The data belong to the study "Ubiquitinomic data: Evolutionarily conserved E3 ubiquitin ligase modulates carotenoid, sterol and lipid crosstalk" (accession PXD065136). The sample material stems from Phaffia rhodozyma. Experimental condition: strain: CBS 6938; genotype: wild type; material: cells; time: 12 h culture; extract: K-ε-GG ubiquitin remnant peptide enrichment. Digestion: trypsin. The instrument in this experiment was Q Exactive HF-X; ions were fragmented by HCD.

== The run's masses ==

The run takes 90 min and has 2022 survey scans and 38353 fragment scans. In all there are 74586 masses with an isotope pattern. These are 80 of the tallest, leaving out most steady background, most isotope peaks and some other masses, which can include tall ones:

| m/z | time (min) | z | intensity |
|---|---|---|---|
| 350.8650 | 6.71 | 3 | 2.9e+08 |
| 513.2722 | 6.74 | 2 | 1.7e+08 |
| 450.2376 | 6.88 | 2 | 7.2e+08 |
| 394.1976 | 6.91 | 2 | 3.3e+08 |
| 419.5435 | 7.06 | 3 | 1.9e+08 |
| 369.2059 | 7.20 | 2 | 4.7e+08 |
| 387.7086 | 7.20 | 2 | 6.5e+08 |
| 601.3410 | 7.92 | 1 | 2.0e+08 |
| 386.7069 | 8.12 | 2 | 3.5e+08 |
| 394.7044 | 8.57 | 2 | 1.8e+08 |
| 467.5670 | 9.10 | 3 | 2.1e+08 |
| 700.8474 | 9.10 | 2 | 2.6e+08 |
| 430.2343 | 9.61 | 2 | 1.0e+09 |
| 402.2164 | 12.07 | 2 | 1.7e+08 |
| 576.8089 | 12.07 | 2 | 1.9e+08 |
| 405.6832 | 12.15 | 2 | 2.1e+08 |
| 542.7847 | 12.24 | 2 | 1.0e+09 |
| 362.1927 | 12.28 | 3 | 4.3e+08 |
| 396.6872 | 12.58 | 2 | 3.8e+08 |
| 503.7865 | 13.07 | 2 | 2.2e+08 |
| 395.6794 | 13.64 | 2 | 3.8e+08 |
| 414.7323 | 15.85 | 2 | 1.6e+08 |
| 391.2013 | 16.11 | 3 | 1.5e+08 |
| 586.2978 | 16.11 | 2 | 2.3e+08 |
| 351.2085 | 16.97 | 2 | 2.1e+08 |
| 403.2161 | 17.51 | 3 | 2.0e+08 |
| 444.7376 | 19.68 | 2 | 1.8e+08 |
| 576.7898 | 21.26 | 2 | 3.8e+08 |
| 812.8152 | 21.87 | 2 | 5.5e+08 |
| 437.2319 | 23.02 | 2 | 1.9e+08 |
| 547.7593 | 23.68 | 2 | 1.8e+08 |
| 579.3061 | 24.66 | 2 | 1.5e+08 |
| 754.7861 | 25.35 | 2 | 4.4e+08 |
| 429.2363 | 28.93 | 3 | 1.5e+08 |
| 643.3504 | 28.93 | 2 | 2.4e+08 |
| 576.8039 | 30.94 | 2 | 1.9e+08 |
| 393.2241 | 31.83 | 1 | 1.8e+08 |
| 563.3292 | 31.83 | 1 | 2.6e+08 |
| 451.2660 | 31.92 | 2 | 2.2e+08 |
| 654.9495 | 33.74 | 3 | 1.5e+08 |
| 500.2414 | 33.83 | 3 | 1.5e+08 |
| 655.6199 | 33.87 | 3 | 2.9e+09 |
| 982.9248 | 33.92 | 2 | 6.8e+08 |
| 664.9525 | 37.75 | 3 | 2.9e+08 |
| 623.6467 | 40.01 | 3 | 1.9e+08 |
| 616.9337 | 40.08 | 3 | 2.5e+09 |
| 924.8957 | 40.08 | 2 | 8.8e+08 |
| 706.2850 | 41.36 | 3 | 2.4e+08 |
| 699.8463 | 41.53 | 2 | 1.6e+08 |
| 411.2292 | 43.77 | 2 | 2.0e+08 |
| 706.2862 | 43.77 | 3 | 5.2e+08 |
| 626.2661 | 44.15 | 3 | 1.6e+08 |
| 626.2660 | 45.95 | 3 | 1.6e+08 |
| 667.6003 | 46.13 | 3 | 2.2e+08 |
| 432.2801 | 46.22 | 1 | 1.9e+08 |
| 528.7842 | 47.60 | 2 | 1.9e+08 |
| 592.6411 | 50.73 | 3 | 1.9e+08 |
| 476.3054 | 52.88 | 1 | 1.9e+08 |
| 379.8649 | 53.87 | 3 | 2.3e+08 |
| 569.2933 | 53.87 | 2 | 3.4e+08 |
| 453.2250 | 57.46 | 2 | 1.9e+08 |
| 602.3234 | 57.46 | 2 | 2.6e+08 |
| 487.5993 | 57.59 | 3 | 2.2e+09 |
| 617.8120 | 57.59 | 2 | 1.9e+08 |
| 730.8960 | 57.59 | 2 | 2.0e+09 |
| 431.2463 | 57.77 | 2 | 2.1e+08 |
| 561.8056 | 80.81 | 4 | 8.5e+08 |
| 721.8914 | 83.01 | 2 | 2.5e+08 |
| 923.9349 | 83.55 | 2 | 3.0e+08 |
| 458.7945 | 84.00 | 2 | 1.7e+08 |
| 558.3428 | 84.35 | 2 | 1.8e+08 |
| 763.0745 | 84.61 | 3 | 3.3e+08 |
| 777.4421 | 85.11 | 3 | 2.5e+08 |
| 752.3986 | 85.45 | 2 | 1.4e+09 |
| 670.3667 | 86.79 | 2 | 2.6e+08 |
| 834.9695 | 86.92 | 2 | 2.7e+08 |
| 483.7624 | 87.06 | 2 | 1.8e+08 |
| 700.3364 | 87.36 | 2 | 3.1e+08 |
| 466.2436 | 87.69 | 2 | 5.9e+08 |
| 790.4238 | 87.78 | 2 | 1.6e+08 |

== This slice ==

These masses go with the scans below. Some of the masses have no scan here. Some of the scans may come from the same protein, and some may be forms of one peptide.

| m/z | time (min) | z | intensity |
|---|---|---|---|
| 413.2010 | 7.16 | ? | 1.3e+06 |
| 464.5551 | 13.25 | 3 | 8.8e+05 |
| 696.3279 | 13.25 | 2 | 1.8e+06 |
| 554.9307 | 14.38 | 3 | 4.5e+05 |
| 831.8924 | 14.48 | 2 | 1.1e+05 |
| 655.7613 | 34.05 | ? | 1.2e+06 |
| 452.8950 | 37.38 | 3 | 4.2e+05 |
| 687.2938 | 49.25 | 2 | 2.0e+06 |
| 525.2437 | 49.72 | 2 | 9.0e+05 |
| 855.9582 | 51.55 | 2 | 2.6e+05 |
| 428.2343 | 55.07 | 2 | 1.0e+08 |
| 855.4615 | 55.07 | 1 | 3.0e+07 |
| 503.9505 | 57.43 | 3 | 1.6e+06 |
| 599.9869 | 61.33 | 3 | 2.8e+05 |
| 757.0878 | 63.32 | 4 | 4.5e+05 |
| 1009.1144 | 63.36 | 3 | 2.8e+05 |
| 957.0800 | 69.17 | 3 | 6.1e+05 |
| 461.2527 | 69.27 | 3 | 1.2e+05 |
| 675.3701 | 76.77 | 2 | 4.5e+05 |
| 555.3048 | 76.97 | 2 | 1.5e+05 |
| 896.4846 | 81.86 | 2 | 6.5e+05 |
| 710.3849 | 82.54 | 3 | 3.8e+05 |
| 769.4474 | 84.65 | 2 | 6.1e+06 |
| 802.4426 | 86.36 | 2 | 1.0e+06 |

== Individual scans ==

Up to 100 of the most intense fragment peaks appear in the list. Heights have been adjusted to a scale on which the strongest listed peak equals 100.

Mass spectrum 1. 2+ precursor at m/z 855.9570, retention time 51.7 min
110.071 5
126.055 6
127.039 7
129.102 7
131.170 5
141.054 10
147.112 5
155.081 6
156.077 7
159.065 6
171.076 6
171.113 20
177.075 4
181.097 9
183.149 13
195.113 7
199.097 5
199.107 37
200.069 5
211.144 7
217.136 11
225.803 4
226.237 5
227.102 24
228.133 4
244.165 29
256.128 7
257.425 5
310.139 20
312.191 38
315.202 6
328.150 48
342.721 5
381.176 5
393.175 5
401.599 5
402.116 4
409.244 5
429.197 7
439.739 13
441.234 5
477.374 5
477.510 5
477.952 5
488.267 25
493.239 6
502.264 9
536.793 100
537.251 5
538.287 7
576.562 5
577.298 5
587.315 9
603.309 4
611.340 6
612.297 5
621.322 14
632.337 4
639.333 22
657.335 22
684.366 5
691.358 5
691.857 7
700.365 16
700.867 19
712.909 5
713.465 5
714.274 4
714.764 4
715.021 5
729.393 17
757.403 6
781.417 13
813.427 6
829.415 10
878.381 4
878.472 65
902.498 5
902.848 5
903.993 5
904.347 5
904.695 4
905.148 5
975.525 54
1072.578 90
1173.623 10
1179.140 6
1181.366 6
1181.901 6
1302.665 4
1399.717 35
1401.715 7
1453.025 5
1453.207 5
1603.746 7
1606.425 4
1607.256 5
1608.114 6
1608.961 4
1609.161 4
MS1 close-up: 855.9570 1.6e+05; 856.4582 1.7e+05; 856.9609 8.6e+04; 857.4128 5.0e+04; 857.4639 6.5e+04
Fragment assignments:
536.793  y11++
1072.578  y11
878.472  y9
975.525  y10
328.150  int PET
312.191  b3
199.107  b2
1399.717  y14
244.165  y2
488.267  y10++
227.102  int PE
639.333  b6
310.139  int PET-H2O
171.113  a2
700.867  y14++ M+1
700.365  y14++
621.322  b6-H2O
439.739  y9++
183.149  int PI-CO
781.417  y8
1173.623  y12
587.315  y6
181.097  b2-H2O
195.113  int PP
256.128  int PSA
211.144  int PI
129.102  y1-H2O
538.287  b5
691.857  y14-NH3++
611.340  a6
315.202  y3
691.358  y14-H2O++
441.234  int IPET
684.366  y7
409.244  b4
147.112  y1
1302.665  y13
Hits: {"TPIPETPPPPPSANAPK": 0.99}
Source protein: UBX (A0A0F7SPG6, Phaffia rhodozyma)

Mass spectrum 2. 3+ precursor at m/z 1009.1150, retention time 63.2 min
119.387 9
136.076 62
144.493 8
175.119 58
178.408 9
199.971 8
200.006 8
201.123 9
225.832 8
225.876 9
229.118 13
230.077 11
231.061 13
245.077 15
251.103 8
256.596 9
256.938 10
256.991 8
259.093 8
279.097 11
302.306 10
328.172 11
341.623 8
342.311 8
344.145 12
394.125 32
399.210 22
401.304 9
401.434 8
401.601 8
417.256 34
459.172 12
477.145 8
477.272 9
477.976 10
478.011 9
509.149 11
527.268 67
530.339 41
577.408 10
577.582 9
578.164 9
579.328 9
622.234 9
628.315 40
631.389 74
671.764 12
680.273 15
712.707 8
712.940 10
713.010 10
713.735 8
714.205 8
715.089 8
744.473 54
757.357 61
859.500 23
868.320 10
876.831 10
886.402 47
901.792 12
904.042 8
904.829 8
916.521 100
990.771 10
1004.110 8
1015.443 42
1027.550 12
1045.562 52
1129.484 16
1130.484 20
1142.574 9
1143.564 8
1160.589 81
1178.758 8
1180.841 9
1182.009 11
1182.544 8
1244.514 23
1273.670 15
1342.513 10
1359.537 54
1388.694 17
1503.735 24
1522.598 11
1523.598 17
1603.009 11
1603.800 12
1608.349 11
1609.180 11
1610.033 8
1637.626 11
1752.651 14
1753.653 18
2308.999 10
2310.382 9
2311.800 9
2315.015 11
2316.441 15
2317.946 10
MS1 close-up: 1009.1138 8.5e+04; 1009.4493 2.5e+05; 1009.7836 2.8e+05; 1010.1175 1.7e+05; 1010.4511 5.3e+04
Fragment assignments:
916.521  y7
1160.589  y9
631.389  y4
527.268  b5
136.076  immonium Y
757.357  b7
175.119  y1
744.473  y5
1359.537  b12
1045.562  y8
886.402  b8
1015.443  b9
530.339  y3
628.315  b6
417.256  y2
394.125  int DDY
1503.735  y12
1244.514  b11
859.500  y6
399.210  b4
1130.484  b10 M+1
1753.653  b15 M+1
1388.694  y11
1523.598  b13 M+1
1129.484  b10
1273.670  y10
245.077  int DE
680.273  b12++
1752.651  b15
231.061  int DD
229.118  int DL
1027.550  y8-H2O
459.172  int DDLD
344.145  int DDL
671.764  b12-NH3++
509.149  int DDYD
1522.598  b13
328.172  b3
1637.626  b14
279.097  int DY
230.077  int ND
876.831  b15++
868.320  b15-NH3++
1342.513  b12-NH3
201.123  int DL-CO
1142.574  y9-H2O
1143.564  y9-NH3
251.103  int DY-CO
259.093  int EE
Hits: {"RGNAQTEEENDDYDDLDEGDLTLK(+114.04)R": 0.99}
Source protein: G-protein coupled receptor-carbon and camp sensor protein (A0A0F7SKH0, Phaffia rhodozyma)

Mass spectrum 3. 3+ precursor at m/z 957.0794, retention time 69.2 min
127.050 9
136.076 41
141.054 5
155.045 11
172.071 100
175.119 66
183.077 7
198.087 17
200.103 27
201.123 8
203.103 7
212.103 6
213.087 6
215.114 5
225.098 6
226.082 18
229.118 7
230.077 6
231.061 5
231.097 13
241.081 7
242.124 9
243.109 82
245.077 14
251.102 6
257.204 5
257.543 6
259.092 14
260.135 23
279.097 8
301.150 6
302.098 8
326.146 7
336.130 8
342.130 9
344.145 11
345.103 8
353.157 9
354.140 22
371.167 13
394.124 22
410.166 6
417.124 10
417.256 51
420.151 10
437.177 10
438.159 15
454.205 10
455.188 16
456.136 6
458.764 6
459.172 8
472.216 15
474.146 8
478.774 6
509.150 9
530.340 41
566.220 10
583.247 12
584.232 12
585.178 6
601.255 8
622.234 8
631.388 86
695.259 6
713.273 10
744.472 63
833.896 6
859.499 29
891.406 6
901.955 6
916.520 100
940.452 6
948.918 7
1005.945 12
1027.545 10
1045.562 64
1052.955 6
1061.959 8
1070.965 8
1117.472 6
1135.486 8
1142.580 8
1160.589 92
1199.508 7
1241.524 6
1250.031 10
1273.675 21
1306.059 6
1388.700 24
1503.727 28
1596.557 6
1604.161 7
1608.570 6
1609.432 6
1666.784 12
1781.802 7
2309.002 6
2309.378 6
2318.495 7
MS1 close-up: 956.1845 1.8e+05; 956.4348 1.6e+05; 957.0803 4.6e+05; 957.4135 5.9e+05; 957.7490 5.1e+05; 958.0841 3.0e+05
Against scan 2, the neutral mass is about 156.11 Da lighter. Shared peaks include scan 2's y5, y6, y7, y8, y9, y10, y11 and y12. Moved by the same mass: scan 2's b3 to 172.071 (b2 here), b4 to 243.109 (b3 here), b5 to 371.167 (b4 here), b6 to 472.216 (b5 here), b7 to 601.255 (b6 here).
Fragment assignments:
172.071  b2
916.520  y7
1160.589  y9
631.388  y4
243.109  b3
175.119  y1
1045.562  y8
744.472  y5
417.256  y2
530.340  y3
136.076  immonium Y
859.499  y6
1503.727  y12
200.103  int AQ
1388.700  y11
354.140  b4-NH3
394.124  int DDY
1273.675  y10
226.082  b3-NH3
455.188  b5-NH3
472.216  b5
259.092  int EE
245.077  int DE
231.097  int TE
371.167  b4
1005.945  y16++
1666.784  y13
583.247  b6-H2O
584.232  b6-NH3
155.045  b2-NH3
344.145  int DDL
1250.031  y20++
417.124  int DEGD
713.273  b7-NH3
454.205  b5-H2O
1027.545  y8-H2O
509.150  int DDYD
353.157  b4-H2O
201.123  int DL-CO
459.172  int DDLD
345.103  int NDD
601.255  b6
1142.580  y9-H2O
279.097  int DY
1061.959  y17-NH3++
474.146  int ENDD
302.098  int DEG
241.081  int EE-H2O
948.918  y15++
1199.508  y19++
229.118  int DL
1781.802  y14
203.103  int TE-CO
213.087  int TE-H2O
230.077  int ND
225.098  b3-H2O
301.150  int AQT
891.406  y14++
1241.524  y20-NH3++
833.896  y13++
458.764  y7++
251.102  int DY-CO
1596.557  b14
215.114  a3
231.061  int DD
Hits: {"GNAQTEEENDDYDDLDEGDLTLK(+114.04)R": 0.99}
Source protein: G-protein coupled receptor-carbon and camp sensor protein (A0A0F7SKH0, Phaffia rhodozyma)

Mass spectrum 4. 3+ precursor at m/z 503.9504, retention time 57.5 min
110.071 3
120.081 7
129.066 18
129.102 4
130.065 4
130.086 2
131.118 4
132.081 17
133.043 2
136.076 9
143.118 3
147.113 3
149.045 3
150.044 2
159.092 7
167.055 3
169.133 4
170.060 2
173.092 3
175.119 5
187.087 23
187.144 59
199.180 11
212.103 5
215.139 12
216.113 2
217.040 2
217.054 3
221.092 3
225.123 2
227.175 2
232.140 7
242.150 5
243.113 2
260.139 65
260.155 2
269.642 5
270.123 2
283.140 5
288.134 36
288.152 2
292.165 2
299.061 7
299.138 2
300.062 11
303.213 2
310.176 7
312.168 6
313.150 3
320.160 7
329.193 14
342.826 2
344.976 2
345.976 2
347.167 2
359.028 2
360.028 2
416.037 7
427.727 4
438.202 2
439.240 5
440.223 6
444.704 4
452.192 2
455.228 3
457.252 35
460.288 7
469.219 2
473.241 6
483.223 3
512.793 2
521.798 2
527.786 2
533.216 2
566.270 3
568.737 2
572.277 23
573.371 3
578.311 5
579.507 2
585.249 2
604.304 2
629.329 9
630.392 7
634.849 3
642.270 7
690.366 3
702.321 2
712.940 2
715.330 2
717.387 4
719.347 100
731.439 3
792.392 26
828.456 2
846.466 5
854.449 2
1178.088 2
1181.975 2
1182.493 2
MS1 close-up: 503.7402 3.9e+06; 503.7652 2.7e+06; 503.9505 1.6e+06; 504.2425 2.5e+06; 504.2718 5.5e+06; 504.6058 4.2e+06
Fragment assignments:
242.150  b2
578.311  y10++
129.102  y1-H2O
427.727  y7++
717.387  y6
147.113  y1
690.366  y12-NH3++
634.849  y11++
110.071  immonium H
604.304  y5
225.123  b2-NH3
527.786  y9++
854.449  y7
303.213  y2
130.086  y1-NH3
Hits: {"LQITSLHLDADRK": 0.85}
Source protein: Ribosomal protein l24 (A0A0F7SYS0, Phaffia rhodozyma)

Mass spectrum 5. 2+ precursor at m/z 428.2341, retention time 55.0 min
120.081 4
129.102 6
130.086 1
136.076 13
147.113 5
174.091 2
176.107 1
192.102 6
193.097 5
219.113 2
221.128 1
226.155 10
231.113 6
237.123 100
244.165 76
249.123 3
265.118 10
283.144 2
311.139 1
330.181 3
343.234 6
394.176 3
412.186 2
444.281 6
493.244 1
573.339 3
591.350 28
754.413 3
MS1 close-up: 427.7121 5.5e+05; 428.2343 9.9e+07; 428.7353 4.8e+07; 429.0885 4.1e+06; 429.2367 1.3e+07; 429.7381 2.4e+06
Fragment assignments:
237.123  a2
244.165  y2
591.350  y5
136.076  immonium Y
226.155  y2-H2O
265.118  b2
343.234  y3
444.281  y4
129.102  y1-H2O
231.113  int FT-H2O
147.113  y1
120.081  immonium F
754.413  y6
249.123  int FT
573.339  y5-H2O
394.176  b3-H2O
412.186  b3
283.144  int YF-CO
311.139  int YF
130.086  y1-NH3
221.128  int FT-CO
Hits: {"TYFTVPK": 0.99}
Source protein: Copper acquisition factor BIM1-like domain-containing protein (A0A0F7SPA2, Phaffia rhodozyma)

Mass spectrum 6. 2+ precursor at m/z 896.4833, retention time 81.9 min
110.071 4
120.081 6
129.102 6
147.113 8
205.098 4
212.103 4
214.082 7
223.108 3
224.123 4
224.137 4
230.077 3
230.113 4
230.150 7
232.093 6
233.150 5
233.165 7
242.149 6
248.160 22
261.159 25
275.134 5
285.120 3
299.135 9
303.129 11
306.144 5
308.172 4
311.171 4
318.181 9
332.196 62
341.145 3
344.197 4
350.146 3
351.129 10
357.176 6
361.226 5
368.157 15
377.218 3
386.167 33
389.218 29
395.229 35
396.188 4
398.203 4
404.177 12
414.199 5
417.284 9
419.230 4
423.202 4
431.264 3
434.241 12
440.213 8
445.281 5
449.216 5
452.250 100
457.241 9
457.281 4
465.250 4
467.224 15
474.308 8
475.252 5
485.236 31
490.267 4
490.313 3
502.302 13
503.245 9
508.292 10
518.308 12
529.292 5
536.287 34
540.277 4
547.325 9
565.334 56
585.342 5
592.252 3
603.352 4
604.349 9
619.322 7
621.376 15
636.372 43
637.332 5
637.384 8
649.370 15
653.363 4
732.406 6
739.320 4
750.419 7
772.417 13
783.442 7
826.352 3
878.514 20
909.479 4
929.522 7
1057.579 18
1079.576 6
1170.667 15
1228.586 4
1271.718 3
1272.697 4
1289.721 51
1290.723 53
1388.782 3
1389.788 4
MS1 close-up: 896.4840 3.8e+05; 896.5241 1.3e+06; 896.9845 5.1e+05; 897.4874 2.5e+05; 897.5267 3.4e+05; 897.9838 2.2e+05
Fragment assignments:
1290.723  y12 M+1
1289.721  y12
386.167  b5-H2O
485.236  b6-H2O
772.417  y7
404.177  b5
303.129  b4
503.245  b6
214.082  b3-H2O
232.093  b3
1079.576  y10
233.150  y2
475.252  a6
275.134  a4
909.479  y8
1272.697  y12-NH3
1389.788  y13 M+1
110.071  immonium H
285.120  b4-H2O
1388.782  y13
1271.718  y12-H2O
Hits: {"SSGATVPIGIHPSNLQIT": 0.85}
Source protein: Ribosomal protein l24 (A0A0F7SYS0, Phaffia rhodozyma)

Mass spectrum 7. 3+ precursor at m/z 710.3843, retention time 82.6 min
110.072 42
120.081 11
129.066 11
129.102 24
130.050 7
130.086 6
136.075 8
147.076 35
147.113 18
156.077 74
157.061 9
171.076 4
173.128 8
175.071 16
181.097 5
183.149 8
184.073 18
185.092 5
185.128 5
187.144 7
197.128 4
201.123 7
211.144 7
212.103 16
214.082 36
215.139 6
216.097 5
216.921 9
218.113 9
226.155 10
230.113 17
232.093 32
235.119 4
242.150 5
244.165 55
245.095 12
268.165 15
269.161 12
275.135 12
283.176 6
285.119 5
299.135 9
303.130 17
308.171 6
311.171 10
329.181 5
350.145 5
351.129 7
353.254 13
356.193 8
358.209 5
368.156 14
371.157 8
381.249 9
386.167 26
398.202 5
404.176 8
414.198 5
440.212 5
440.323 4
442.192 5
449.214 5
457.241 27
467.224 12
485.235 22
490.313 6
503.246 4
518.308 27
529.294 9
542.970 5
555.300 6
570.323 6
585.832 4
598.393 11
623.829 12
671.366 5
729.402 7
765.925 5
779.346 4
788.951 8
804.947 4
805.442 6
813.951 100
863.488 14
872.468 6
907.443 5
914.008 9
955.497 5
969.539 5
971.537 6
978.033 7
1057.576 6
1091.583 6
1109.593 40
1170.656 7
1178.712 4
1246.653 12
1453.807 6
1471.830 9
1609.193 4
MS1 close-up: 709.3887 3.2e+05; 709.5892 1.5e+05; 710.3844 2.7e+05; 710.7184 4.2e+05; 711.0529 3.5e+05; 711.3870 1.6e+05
Against scan 6, this peptide measures about 337.18 Da heavier. Recurring here: scan 6's b3, b4, b5 and b6. Moved by the same mass: that scan's y2 to 570.323 (y5 here), y7 to 1109.593 (y10 here), y8 to 1246.653 (y11 here).
Fragment assignments:
813.951  y15++
156.077  y1
110.072  immonium H
1109.593  y10
214.082  b3-H2O
147.076  a2
232.093  b3
518.308  int PIGIH
457.241  y4
386.167  b5-H2O
485.235  b6-H2O
303.130  b4
230.113  int GAT
212.103  int GAT-H2O
175.071  b2
268.165  int PIG
863.488  y16++
623.829  y11++
1246.653  y11
269.161  y2
275.135  a4
129.066  int GA
381.249  int PIGI
157.061  b2-H2O
299.135  int PSN
914.008  y17++
404.176  b5
173.128  int TV-CO
356.193  y3
183.149  int PI-CO
201.123  int TV
187.144  int IT-CO
211.144  int PI
978.033  y19++
570.323  y5
215.139  int IT
805.442  y15-NH3++
555.300  y10++
1091.583  y10-H2O
308.171  int GIH
216.097  int SGA
285.119  b4-H2O
671.366  y12-H2O++
242.150  int LQ
185.092  int PS
329.181  int GATV
197.128  int VP
503.246  b6
235.119  int HP
804.947  y15-H2O++
Hits: {"SSGATVPIGIHPSNLQITSLH": 0.99}
Source protein: Ribosomal protein l24 (A0A0F7SYS0, Phaffia rhodozyma)

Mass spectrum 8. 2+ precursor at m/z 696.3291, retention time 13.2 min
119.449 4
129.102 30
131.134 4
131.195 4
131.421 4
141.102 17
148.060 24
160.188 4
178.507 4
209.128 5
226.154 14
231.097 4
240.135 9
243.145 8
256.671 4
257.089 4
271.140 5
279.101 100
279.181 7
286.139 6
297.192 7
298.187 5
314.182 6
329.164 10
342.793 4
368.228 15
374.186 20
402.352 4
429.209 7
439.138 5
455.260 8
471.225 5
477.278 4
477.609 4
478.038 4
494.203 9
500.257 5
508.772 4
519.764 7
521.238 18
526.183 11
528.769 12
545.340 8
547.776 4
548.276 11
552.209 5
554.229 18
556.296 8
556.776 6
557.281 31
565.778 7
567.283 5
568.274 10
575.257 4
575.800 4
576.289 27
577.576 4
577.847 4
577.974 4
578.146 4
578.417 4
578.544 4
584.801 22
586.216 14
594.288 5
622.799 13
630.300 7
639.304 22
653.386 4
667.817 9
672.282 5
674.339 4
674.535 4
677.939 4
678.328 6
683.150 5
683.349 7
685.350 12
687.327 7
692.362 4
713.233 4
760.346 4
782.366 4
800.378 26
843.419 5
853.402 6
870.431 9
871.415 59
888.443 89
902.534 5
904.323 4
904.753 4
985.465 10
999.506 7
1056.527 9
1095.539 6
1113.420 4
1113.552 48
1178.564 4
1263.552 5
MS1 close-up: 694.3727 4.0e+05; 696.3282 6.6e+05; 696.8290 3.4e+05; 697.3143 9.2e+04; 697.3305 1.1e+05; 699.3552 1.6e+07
Fragment assignments:
279.101  y2
871.415  b9
1113.552  b10
557.281  b10++
800.378  b8
148.060  y1
521.238  y3
368.228  b4
226.154  b2
622.799  b11++
685.350  b7
548.276  b10-H2O++
240.135  int PAA
455.260  b5
297.192  b3
429.209  int DAK(+114.04)
279.181  b3-H2O
687.327  precursor-H2O++
853.402  b9-H2O
1095.539  b10-H2O
843.419  a9
1263.552  y11
209.128  b2-NH3
782.366  b8-H2O
Hits: {"KPAASTEDAK(+114.04)ME": 0.99}
Source protein: Ribosomal protein l24 (A0A0F7SYS0, Phaffia rhodozyma)

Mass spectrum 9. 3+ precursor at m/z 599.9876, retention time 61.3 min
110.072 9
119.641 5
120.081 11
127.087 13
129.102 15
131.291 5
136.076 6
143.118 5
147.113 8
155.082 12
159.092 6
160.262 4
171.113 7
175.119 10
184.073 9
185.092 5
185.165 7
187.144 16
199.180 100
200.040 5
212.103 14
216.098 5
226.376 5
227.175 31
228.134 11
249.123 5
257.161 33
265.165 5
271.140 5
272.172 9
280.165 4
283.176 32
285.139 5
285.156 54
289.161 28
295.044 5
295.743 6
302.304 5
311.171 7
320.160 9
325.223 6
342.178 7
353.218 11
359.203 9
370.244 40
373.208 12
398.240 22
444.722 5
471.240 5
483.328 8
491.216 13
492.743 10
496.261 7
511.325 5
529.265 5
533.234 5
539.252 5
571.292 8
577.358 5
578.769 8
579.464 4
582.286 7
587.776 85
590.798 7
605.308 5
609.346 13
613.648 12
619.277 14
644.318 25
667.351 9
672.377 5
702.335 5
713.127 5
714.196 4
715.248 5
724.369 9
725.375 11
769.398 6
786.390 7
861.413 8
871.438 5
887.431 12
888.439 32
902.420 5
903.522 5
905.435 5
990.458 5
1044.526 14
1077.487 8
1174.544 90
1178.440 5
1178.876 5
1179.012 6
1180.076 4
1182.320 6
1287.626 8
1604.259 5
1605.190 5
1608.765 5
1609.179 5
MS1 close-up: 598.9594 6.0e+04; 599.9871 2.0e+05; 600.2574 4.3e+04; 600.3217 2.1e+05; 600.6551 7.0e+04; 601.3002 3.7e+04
Fragment assignments:
199.180  a2
1174.544  y10
587.776  y10++
285.156  int LGGG
370.244  a5
227.175  b2
289.161  y3
644.318  y11++
398.240  b5
619.277  y6
491.216  y5
228.134  int LGG
175.119  y1
483.328  a6
578.769  y10-H2O++
861.413  y7
1287.626  y11
1077.487  y9
786.390  y15++
990.458  y8
539.252  y9++
511.325  b6
Hits: {"LLGGGLLPSEK(+114.04)QSDGGR": 0.99}
Source protein: Uncharacterized protein (A0A0F7SQ46, Phaffia rhodozyma)

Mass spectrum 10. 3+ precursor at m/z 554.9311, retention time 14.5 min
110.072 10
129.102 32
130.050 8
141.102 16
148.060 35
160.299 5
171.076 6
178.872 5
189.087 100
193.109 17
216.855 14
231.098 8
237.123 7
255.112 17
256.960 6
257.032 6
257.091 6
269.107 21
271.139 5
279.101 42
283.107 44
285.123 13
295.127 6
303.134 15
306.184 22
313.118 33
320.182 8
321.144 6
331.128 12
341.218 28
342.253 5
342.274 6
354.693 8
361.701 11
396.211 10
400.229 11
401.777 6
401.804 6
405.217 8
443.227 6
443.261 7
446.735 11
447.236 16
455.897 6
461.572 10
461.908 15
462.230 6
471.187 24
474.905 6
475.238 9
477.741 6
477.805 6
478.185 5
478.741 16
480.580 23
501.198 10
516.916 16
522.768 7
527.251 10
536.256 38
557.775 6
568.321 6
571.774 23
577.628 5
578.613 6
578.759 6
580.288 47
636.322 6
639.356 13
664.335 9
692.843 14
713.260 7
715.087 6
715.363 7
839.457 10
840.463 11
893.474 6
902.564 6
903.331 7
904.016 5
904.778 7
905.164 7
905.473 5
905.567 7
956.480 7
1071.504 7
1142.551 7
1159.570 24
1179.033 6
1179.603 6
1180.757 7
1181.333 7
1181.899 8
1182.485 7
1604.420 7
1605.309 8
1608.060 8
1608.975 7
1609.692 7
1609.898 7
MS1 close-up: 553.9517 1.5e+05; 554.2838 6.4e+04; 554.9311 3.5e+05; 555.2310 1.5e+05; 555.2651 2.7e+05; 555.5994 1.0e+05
Compared with scan 8, this peptide measures about 271.13 Da heavier. Recurring here: that scan's y1 and y2. Moved by the same mass: scan 8's b3 to 568.321 (b5 here), b4 to 639.356 (b6 here), b7 to 956.480 (b9 here), b8 to 1071.504 (b10 here), b9 to 1142.551 (b11 here).
Fragment assignments:
279.101  y2
536.256  b10++
148.060  y1
571.774  b11++
478.741  b9++
692.843  b12++
639.356  b6
400.229  b3
527.251  b10-H2O++
130.050  y1-H2O
354.693  b7-H2O++
405.217  b8-H2O++
320.182  b6++
956.480  b9
1071.504  b10
1142.551  b11
568.321  b5
Hits: {"DRKPAASTEDAK(+114.04)ME": 0.99}
Source protein: Ribosomal protein l24 (A0A0F7SYS0, Phaffia rhodozyma)

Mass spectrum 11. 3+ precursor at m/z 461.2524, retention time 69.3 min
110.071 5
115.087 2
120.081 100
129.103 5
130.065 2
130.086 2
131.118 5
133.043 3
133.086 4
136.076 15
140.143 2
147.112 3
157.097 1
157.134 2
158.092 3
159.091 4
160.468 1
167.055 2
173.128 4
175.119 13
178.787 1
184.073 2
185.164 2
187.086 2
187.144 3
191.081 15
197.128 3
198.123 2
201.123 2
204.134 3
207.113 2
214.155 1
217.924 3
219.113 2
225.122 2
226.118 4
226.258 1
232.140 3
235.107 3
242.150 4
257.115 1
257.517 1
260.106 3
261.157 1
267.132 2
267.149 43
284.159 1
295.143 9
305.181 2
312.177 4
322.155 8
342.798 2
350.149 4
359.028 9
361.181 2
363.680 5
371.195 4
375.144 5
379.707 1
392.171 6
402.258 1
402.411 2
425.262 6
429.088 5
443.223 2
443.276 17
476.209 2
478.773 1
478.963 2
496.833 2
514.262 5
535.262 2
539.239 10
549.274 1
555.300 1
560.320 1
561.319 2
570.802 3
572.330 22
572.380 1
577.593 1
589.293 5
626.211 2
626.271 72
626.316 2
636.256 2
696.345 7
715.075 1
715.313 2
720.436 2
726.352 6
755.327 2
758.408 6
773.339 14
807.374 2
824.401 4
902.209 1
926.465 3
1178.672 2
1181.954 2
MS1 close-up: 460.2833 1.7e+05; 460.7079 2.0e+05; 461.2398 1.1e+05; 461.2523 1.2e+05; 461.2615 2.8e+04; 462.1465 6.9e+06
Against scan 4, the neutral mass is about 128.09 Da lighter. Shared peaks include that scan's b2. Moved by the same mass, divided by the ion's charge: scan 4's y2 to 175.119 (y1 here), y5 to 476.209 (y4 here), y6 to 589.293 (y5 here), y7 to 726.352 (y6 here), y7++ to 363.680 (y6++ here).
Fragment assignments:
175.119  y1
726.352  y6
589.293  y5
514.262  y9++
363.680  y6++
110.071  immonium H
242.150  b2
570.802  y10++
158.092  y1-NH3
926.465  y8
476.209  y4
626.316  y11-NH3++
225.122  b2-NH3
361.181  y3
214.155  a2
Hits: {"LQITSLHLDADR": 0.90}
Source protein: Ribosomal protein l24 (A0A0F7SYS0, Phaffia rhodozyma)

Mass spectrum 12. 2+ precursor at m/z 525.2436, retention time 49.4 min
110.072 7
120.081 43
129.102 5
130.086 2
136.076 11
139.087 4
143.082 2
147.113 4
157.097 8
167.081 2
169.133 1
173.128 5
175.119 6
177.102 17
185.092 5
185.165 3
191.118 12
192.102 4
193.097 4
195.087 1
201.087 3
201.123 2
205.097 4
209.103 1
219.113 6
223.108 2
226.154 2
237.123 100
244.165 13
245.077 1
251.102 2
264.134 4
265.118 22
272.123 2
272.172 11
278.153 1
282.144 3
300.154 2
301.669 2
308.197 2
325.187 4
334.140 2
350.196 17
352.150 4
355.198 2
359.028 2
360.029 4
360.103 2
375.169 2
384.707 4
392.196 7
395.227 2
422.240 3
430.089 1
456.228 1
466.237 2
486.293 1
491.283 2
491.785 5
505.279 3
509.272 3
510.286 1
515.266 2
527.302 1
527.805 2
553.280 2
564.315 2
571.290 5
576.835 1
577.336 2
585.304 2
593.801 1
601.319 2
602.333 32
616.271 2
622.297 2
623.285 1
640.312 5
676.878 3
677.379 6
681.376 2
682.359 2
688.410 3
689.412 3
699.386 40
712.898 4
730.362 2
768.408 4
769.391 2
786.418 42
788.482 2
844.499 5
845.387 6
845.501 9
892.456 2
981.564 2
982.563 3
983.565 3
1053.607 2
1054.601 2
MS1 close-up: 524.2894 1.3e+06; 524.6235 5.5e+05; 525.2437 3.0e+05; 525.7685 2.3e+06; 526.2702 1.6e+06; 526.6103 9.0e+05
Fragment assignments:
120.081  immonium F
177.102  a2
244.165  y2
845.387  y7
129.102  y1-H2O
205.097  b2
147.113  y1
730.362  y6
226.154  y2-H2O
355.198  y3-H2O
601.319  y5
130.086  y1-NH3
486.293  y4
Hits: {"GFDEDLEPK": 0.99}
Source protein: Copper acquisition factor BIM1-like domain-containing protein (A0A0F7SPA2, Phaffia rhodozyma)
Probably mixed in: TYSPPLNMK, charge 2, m/z 525.77; its peaks: b2 265.118, y2 278.153, b3 352.150, y3 392.196, y4 505.279, y5 602.333, y6 699.386, y7 786.418

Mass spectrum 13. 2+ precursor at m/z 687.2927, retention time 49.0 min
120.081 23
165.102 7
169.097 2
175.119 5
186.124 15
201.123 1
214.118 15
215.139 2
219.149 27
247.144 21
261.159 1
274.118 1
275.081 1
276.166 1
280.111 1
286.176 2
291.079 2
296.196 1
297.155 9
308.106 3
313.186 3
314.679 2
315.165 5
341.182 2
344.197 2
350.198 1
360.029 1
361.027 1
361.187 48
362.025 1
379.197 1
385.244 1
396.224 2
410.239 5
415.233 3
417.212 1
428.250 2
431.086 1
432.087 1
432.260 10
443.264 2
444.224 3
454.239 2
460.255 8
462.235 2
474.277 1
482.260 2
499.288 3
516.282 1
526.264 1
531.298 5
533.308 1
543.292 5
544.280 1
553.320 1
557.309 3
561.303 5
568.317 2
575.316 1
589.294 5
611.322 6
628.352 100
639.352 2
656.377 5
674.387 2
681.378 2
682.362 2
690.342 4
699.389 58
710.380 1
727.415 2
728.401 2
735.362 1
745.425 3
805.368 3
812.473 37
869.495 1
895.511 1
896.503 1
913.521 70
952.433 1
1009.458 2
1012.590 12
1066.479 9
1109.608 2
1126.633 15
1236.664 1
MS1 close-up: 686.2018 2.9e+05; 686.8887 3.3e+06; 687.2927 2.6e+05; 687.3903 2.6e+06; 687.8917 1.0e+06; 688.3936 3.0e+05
Fragment assignments:
120.081  immonium F
1066.479  y10
175.119  y1
589.294  y5
690.342  y6
805.368  y7
308.106  b2
1009.458  y9
276.166  y2
952.433  y8
280.111  a2
Hits: {"FC(+57.02)GGFDTPSETR": 0.90}
Source protein: Copper acquisition factor BIM1-like domain-containing protein (A0A0F7SPA2, Phaffia rhodozyma)

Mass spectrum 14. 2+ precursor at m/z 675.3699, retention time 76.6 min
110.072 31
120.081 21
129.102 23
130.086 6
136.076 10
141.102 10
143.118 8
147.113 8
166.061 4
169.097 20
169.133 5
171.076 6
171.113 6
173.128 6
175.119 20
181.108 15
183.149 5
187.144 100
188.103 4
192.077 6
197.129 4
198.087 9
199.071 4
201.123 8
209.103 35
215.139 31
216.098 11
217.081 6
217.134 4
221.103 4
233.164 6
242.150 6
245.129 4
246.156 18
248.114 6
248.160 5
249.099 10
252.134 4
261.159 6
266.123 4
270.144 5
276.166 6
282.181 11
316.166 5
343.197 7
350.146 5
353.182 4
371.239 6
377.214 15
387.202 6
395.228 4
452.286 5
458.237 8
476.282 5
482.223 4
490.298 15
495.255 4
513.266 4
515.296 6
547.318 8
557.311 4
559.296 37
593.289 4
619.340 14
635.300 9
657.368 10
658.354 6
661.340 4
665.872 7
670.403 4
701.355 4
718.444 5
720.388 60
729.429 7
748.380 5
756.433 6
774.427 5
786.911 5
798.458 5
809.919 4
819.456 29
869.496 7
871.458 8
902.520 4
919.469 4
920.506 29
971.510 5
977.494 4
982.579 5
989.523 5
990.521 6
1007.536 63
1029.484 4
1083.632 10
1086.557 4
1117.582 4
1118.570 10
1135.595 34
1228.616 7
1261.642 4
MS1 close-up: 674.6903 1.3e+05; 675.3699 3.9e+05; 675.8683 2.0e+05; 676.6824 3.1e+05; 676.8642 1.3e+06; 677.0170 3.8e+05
Fragment assignments:
187.144  a2
1007.536  y9
720.388  y6
559.296  y10-H2O++
1135.595  y10
215.139  b2
920.506  y8
819.456  y7
175.119  y1
490.298  y4
377.214  y3
619.340  y5
216.098  int QS
1118.570  y10-NH3
198.087  int QS-H2O
201.123  int TV
343.197  b3
242.150  int LQ
276.166  y2
173.128  int TV-CO
990.521  y9-H2O M+1
989.523  y9-H2O
188.103  int QS-CO
513.266  b5-H2O
1117.582  y10-H2O
197.129  b2-H2O
Hits: {"TLQSTVTELTTR": 0.99}
Source protein: Uncharacterized protein (A0A0F7SX64, Phaffia rhodozyma)

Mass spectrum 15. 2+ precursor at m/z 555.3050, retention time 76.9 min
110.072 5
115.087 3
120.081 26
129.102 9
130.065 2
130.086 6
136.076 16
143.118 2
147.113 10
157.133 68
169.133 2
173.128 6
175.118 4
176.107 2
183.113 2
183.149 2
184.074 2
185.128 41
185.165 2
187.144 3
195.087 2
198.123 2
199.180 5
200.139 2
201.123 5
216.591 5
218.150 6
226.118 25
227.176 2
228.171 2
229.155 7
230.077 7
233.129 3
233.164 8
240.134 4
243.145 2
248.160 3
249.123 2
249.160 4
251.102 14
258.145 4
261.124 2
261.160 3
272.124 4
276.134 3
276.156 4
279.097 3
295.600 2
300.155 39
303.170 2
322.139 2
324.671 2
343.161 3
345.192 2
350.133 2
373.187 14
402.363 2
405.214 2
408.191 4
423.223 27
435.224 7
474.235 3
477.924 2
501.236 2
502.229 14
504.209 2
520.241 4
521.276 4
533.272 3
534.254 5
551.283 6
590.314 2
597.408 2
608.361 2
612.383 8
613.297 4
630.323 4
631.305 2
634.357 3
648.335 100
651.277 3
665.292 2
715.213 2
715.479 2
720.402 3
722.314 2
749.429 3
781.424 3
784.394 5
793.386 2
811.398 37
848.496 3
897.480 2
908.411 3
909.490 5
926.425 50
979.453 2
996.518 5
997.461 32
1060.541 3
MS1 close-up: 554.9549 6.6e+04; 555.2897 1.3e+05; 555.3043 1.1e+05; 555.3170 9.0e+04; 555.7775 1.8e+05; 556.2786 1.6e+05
Fragment assignments:
120.081  immonium F
147.113  y1
129.102  y1-H2O
130.086  y1-NH3
173.128  a2
909.490  y8
996.518  y9
201.123  b2
240.134  b3-H2O
521.276  y4
258.145  b3
408.191  y3
634.357  y5
781.424  y6
248.160  y2
183.113  b2-H2O
Hits: {"LSGAFLLC(+57.02)TK": 0.90}
Source protein: ABC (ATP binding cassette) 1 protein (A0A0F7SNF0, Phaffia rhodozyma)

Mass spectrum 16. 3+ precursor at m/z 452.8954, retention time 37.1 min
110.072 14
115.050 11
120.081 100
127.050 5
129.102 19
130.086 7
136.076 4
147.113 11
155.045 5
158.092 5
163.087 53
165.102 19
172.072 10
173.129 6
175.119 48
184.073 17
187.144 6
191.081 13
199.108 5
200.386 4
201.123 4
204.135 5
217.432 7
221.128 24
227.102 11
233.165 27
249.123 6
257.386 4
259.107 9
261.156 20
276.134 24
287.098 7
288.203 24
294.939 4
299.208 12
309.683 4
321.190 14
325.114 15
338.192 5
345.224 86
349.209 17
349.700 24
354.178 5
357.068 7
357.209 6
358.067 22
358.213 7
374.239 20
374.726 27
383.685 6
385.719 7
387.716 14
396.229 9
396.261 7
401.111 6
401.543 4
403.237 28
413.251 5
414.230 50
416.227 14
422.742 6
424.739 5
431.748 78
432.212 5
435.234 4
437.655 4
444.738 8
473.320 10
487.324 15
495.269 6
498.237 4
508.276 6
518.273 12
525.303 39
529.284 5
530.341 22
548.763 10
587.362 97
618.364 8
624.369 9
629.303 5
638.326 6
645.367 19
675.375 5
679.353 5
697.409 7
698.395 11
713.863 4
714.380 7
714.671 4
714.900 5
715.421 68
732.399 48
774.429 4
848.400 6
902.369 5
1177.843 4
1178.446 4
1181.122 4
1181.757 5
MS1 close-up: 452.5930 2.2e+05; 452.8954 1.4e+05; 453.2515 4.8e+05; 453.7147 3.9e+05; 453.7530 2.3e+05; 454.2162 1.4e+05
Fragment assignments: nothing assigned
Hits: none found
Several fragments fit a peptide of similar m/z: GNDMILGGK, charge 2, m/z 452.73; its peaks: y1 147.113, b2 172.072, y2 204.135, y3 261.156, b3 287.098, y4 374.239, y5 487.324, y6 618.364

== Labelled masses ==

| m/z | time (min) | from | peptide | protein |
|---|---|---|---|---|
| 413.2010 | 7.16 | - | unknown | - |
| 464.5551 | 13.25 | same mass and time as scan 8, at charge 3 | KPAASTEDAK(+114.04)ME | Ribosomal protein l24 (A0A0F7SYS0) |
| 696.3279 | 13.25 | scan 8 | KPAASTEDAK(+114.04)ME | Ribosomal protein l24 (A0A0F7SYS0) |
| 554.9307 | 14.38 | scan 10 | DRKPAASTEDAK(+114.04)ME | Ribosomal protein l24 (A0A0F7SYS0) |
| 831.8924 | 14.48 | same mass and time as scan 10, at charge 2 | DRKPAASTEDAK(+114.04)ME | Ribosomal protein l24 (A0A0F7SYS0) |
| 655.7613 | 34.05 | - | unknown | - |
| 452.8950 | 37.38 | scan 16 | unknown | - |
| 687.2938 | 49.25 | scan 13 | FC(+57.02)GGFDTPSETR | Copper acquisition factor BIM1-like domain-containing protein (A0A0F7SPA2) |
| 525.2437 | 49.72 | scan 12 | GFDEDLEPK | Copper acquisition factor BIM1-like domain-containing protein (A0A0F7SPA2) |
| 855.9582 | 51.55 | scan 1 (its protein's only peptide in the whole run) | TPIPETPPPPPSANAPK | UBX (A0A0F7SPG6) (rests on one peptide) |
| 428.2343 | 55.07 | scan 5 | TYFTVPK | Copper acquisition factor BIM1-like domain-containing protein (A0A0F7SPA2) |
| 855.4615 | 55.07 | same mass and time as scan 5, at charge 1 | TYFTVPK | Copper acquisition factor BIM1-like domain-containing protein (A0A0F7SPA2) |
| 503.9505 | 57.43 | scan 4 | LQITSLHLDADRK | Ribosomal protein l24 (A0A0F7SYS0) |
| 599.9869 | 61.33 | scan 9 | LLGGGLLPSEK(+114.04)QSDGGR | Uncharacterized protein (A0A0F7SQ46) |
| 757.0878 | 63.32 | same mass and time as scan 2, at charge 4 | RGNAQTEEENDDYDDLDEGDLTLK(+114.04)R | G-protein coupled receptor-carbon and camp sensor protein (A0A0F7SKH0) |
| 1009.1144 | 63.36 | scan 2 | RGNAQTEEENDDYDDLDEGDLTLK(+114.04)R | G-protein coupled receptor-carbon and camp sensor protein (A0A0F7SKH0) |
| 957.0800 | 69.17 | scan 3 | GNAQTEEENDDYDDLDEGDLTLK(+114.04)R | G-protein coupled receptor-carbon and camp sensor protein (A0A0F7SKH0) |
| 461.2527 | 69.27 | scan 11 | LQITSLHLDADR | Ribosomal protein l24 (A0A0F7SYS0) |
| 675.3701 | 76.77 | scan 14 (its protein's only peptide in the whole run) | TLQSTVTELTTR | Uncharacterized protein (A0A0F7SX64) (rests on one peptide) |
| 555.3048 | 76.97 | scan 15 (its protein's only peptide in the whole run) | LSGAFLLC(+57.02)TK | ABC (ATP binding cassette) 1 protein (A0A0F7SNF0) (rests on one peptide) |
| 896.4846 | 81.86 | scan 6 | SSGATVPIGIHPSNLQIT | Ribosomal protein l24 (A0A0F7SYS0) |
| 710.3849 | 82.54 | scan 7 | SSGATVPIGIHPSNLQITSLH | Ribosomal protein l24 (A0A0F7SYS0) |
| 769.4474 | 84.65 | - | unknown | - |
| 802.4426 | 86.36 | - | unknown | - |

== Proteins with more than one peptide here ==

- Scans 2 and 3: 2 peptides of G-protein coupled receptor-carbon and camp sensor protein (A0A0F7SKH0, Phaffia rhodozyma). These scans cover residues 113-137 of its 294 residues.
- Scans 4, 6, 7, 8, 10 and 11: 6 peptides of Ribosomal protein l24 (A0A0F7SYS0, Phaffia rhodozyma). These scans cover residues 89-115 and 122-135 of its 135 residues.
- Scans 5, 12 and 13: 3 peptides of Copper acquisition factor BIM1-like domain-containing protein (A0A0F7SPA2, Phaffia rhodozyma). These scans cover residues 21-41 and 89-95 of its 225 residues.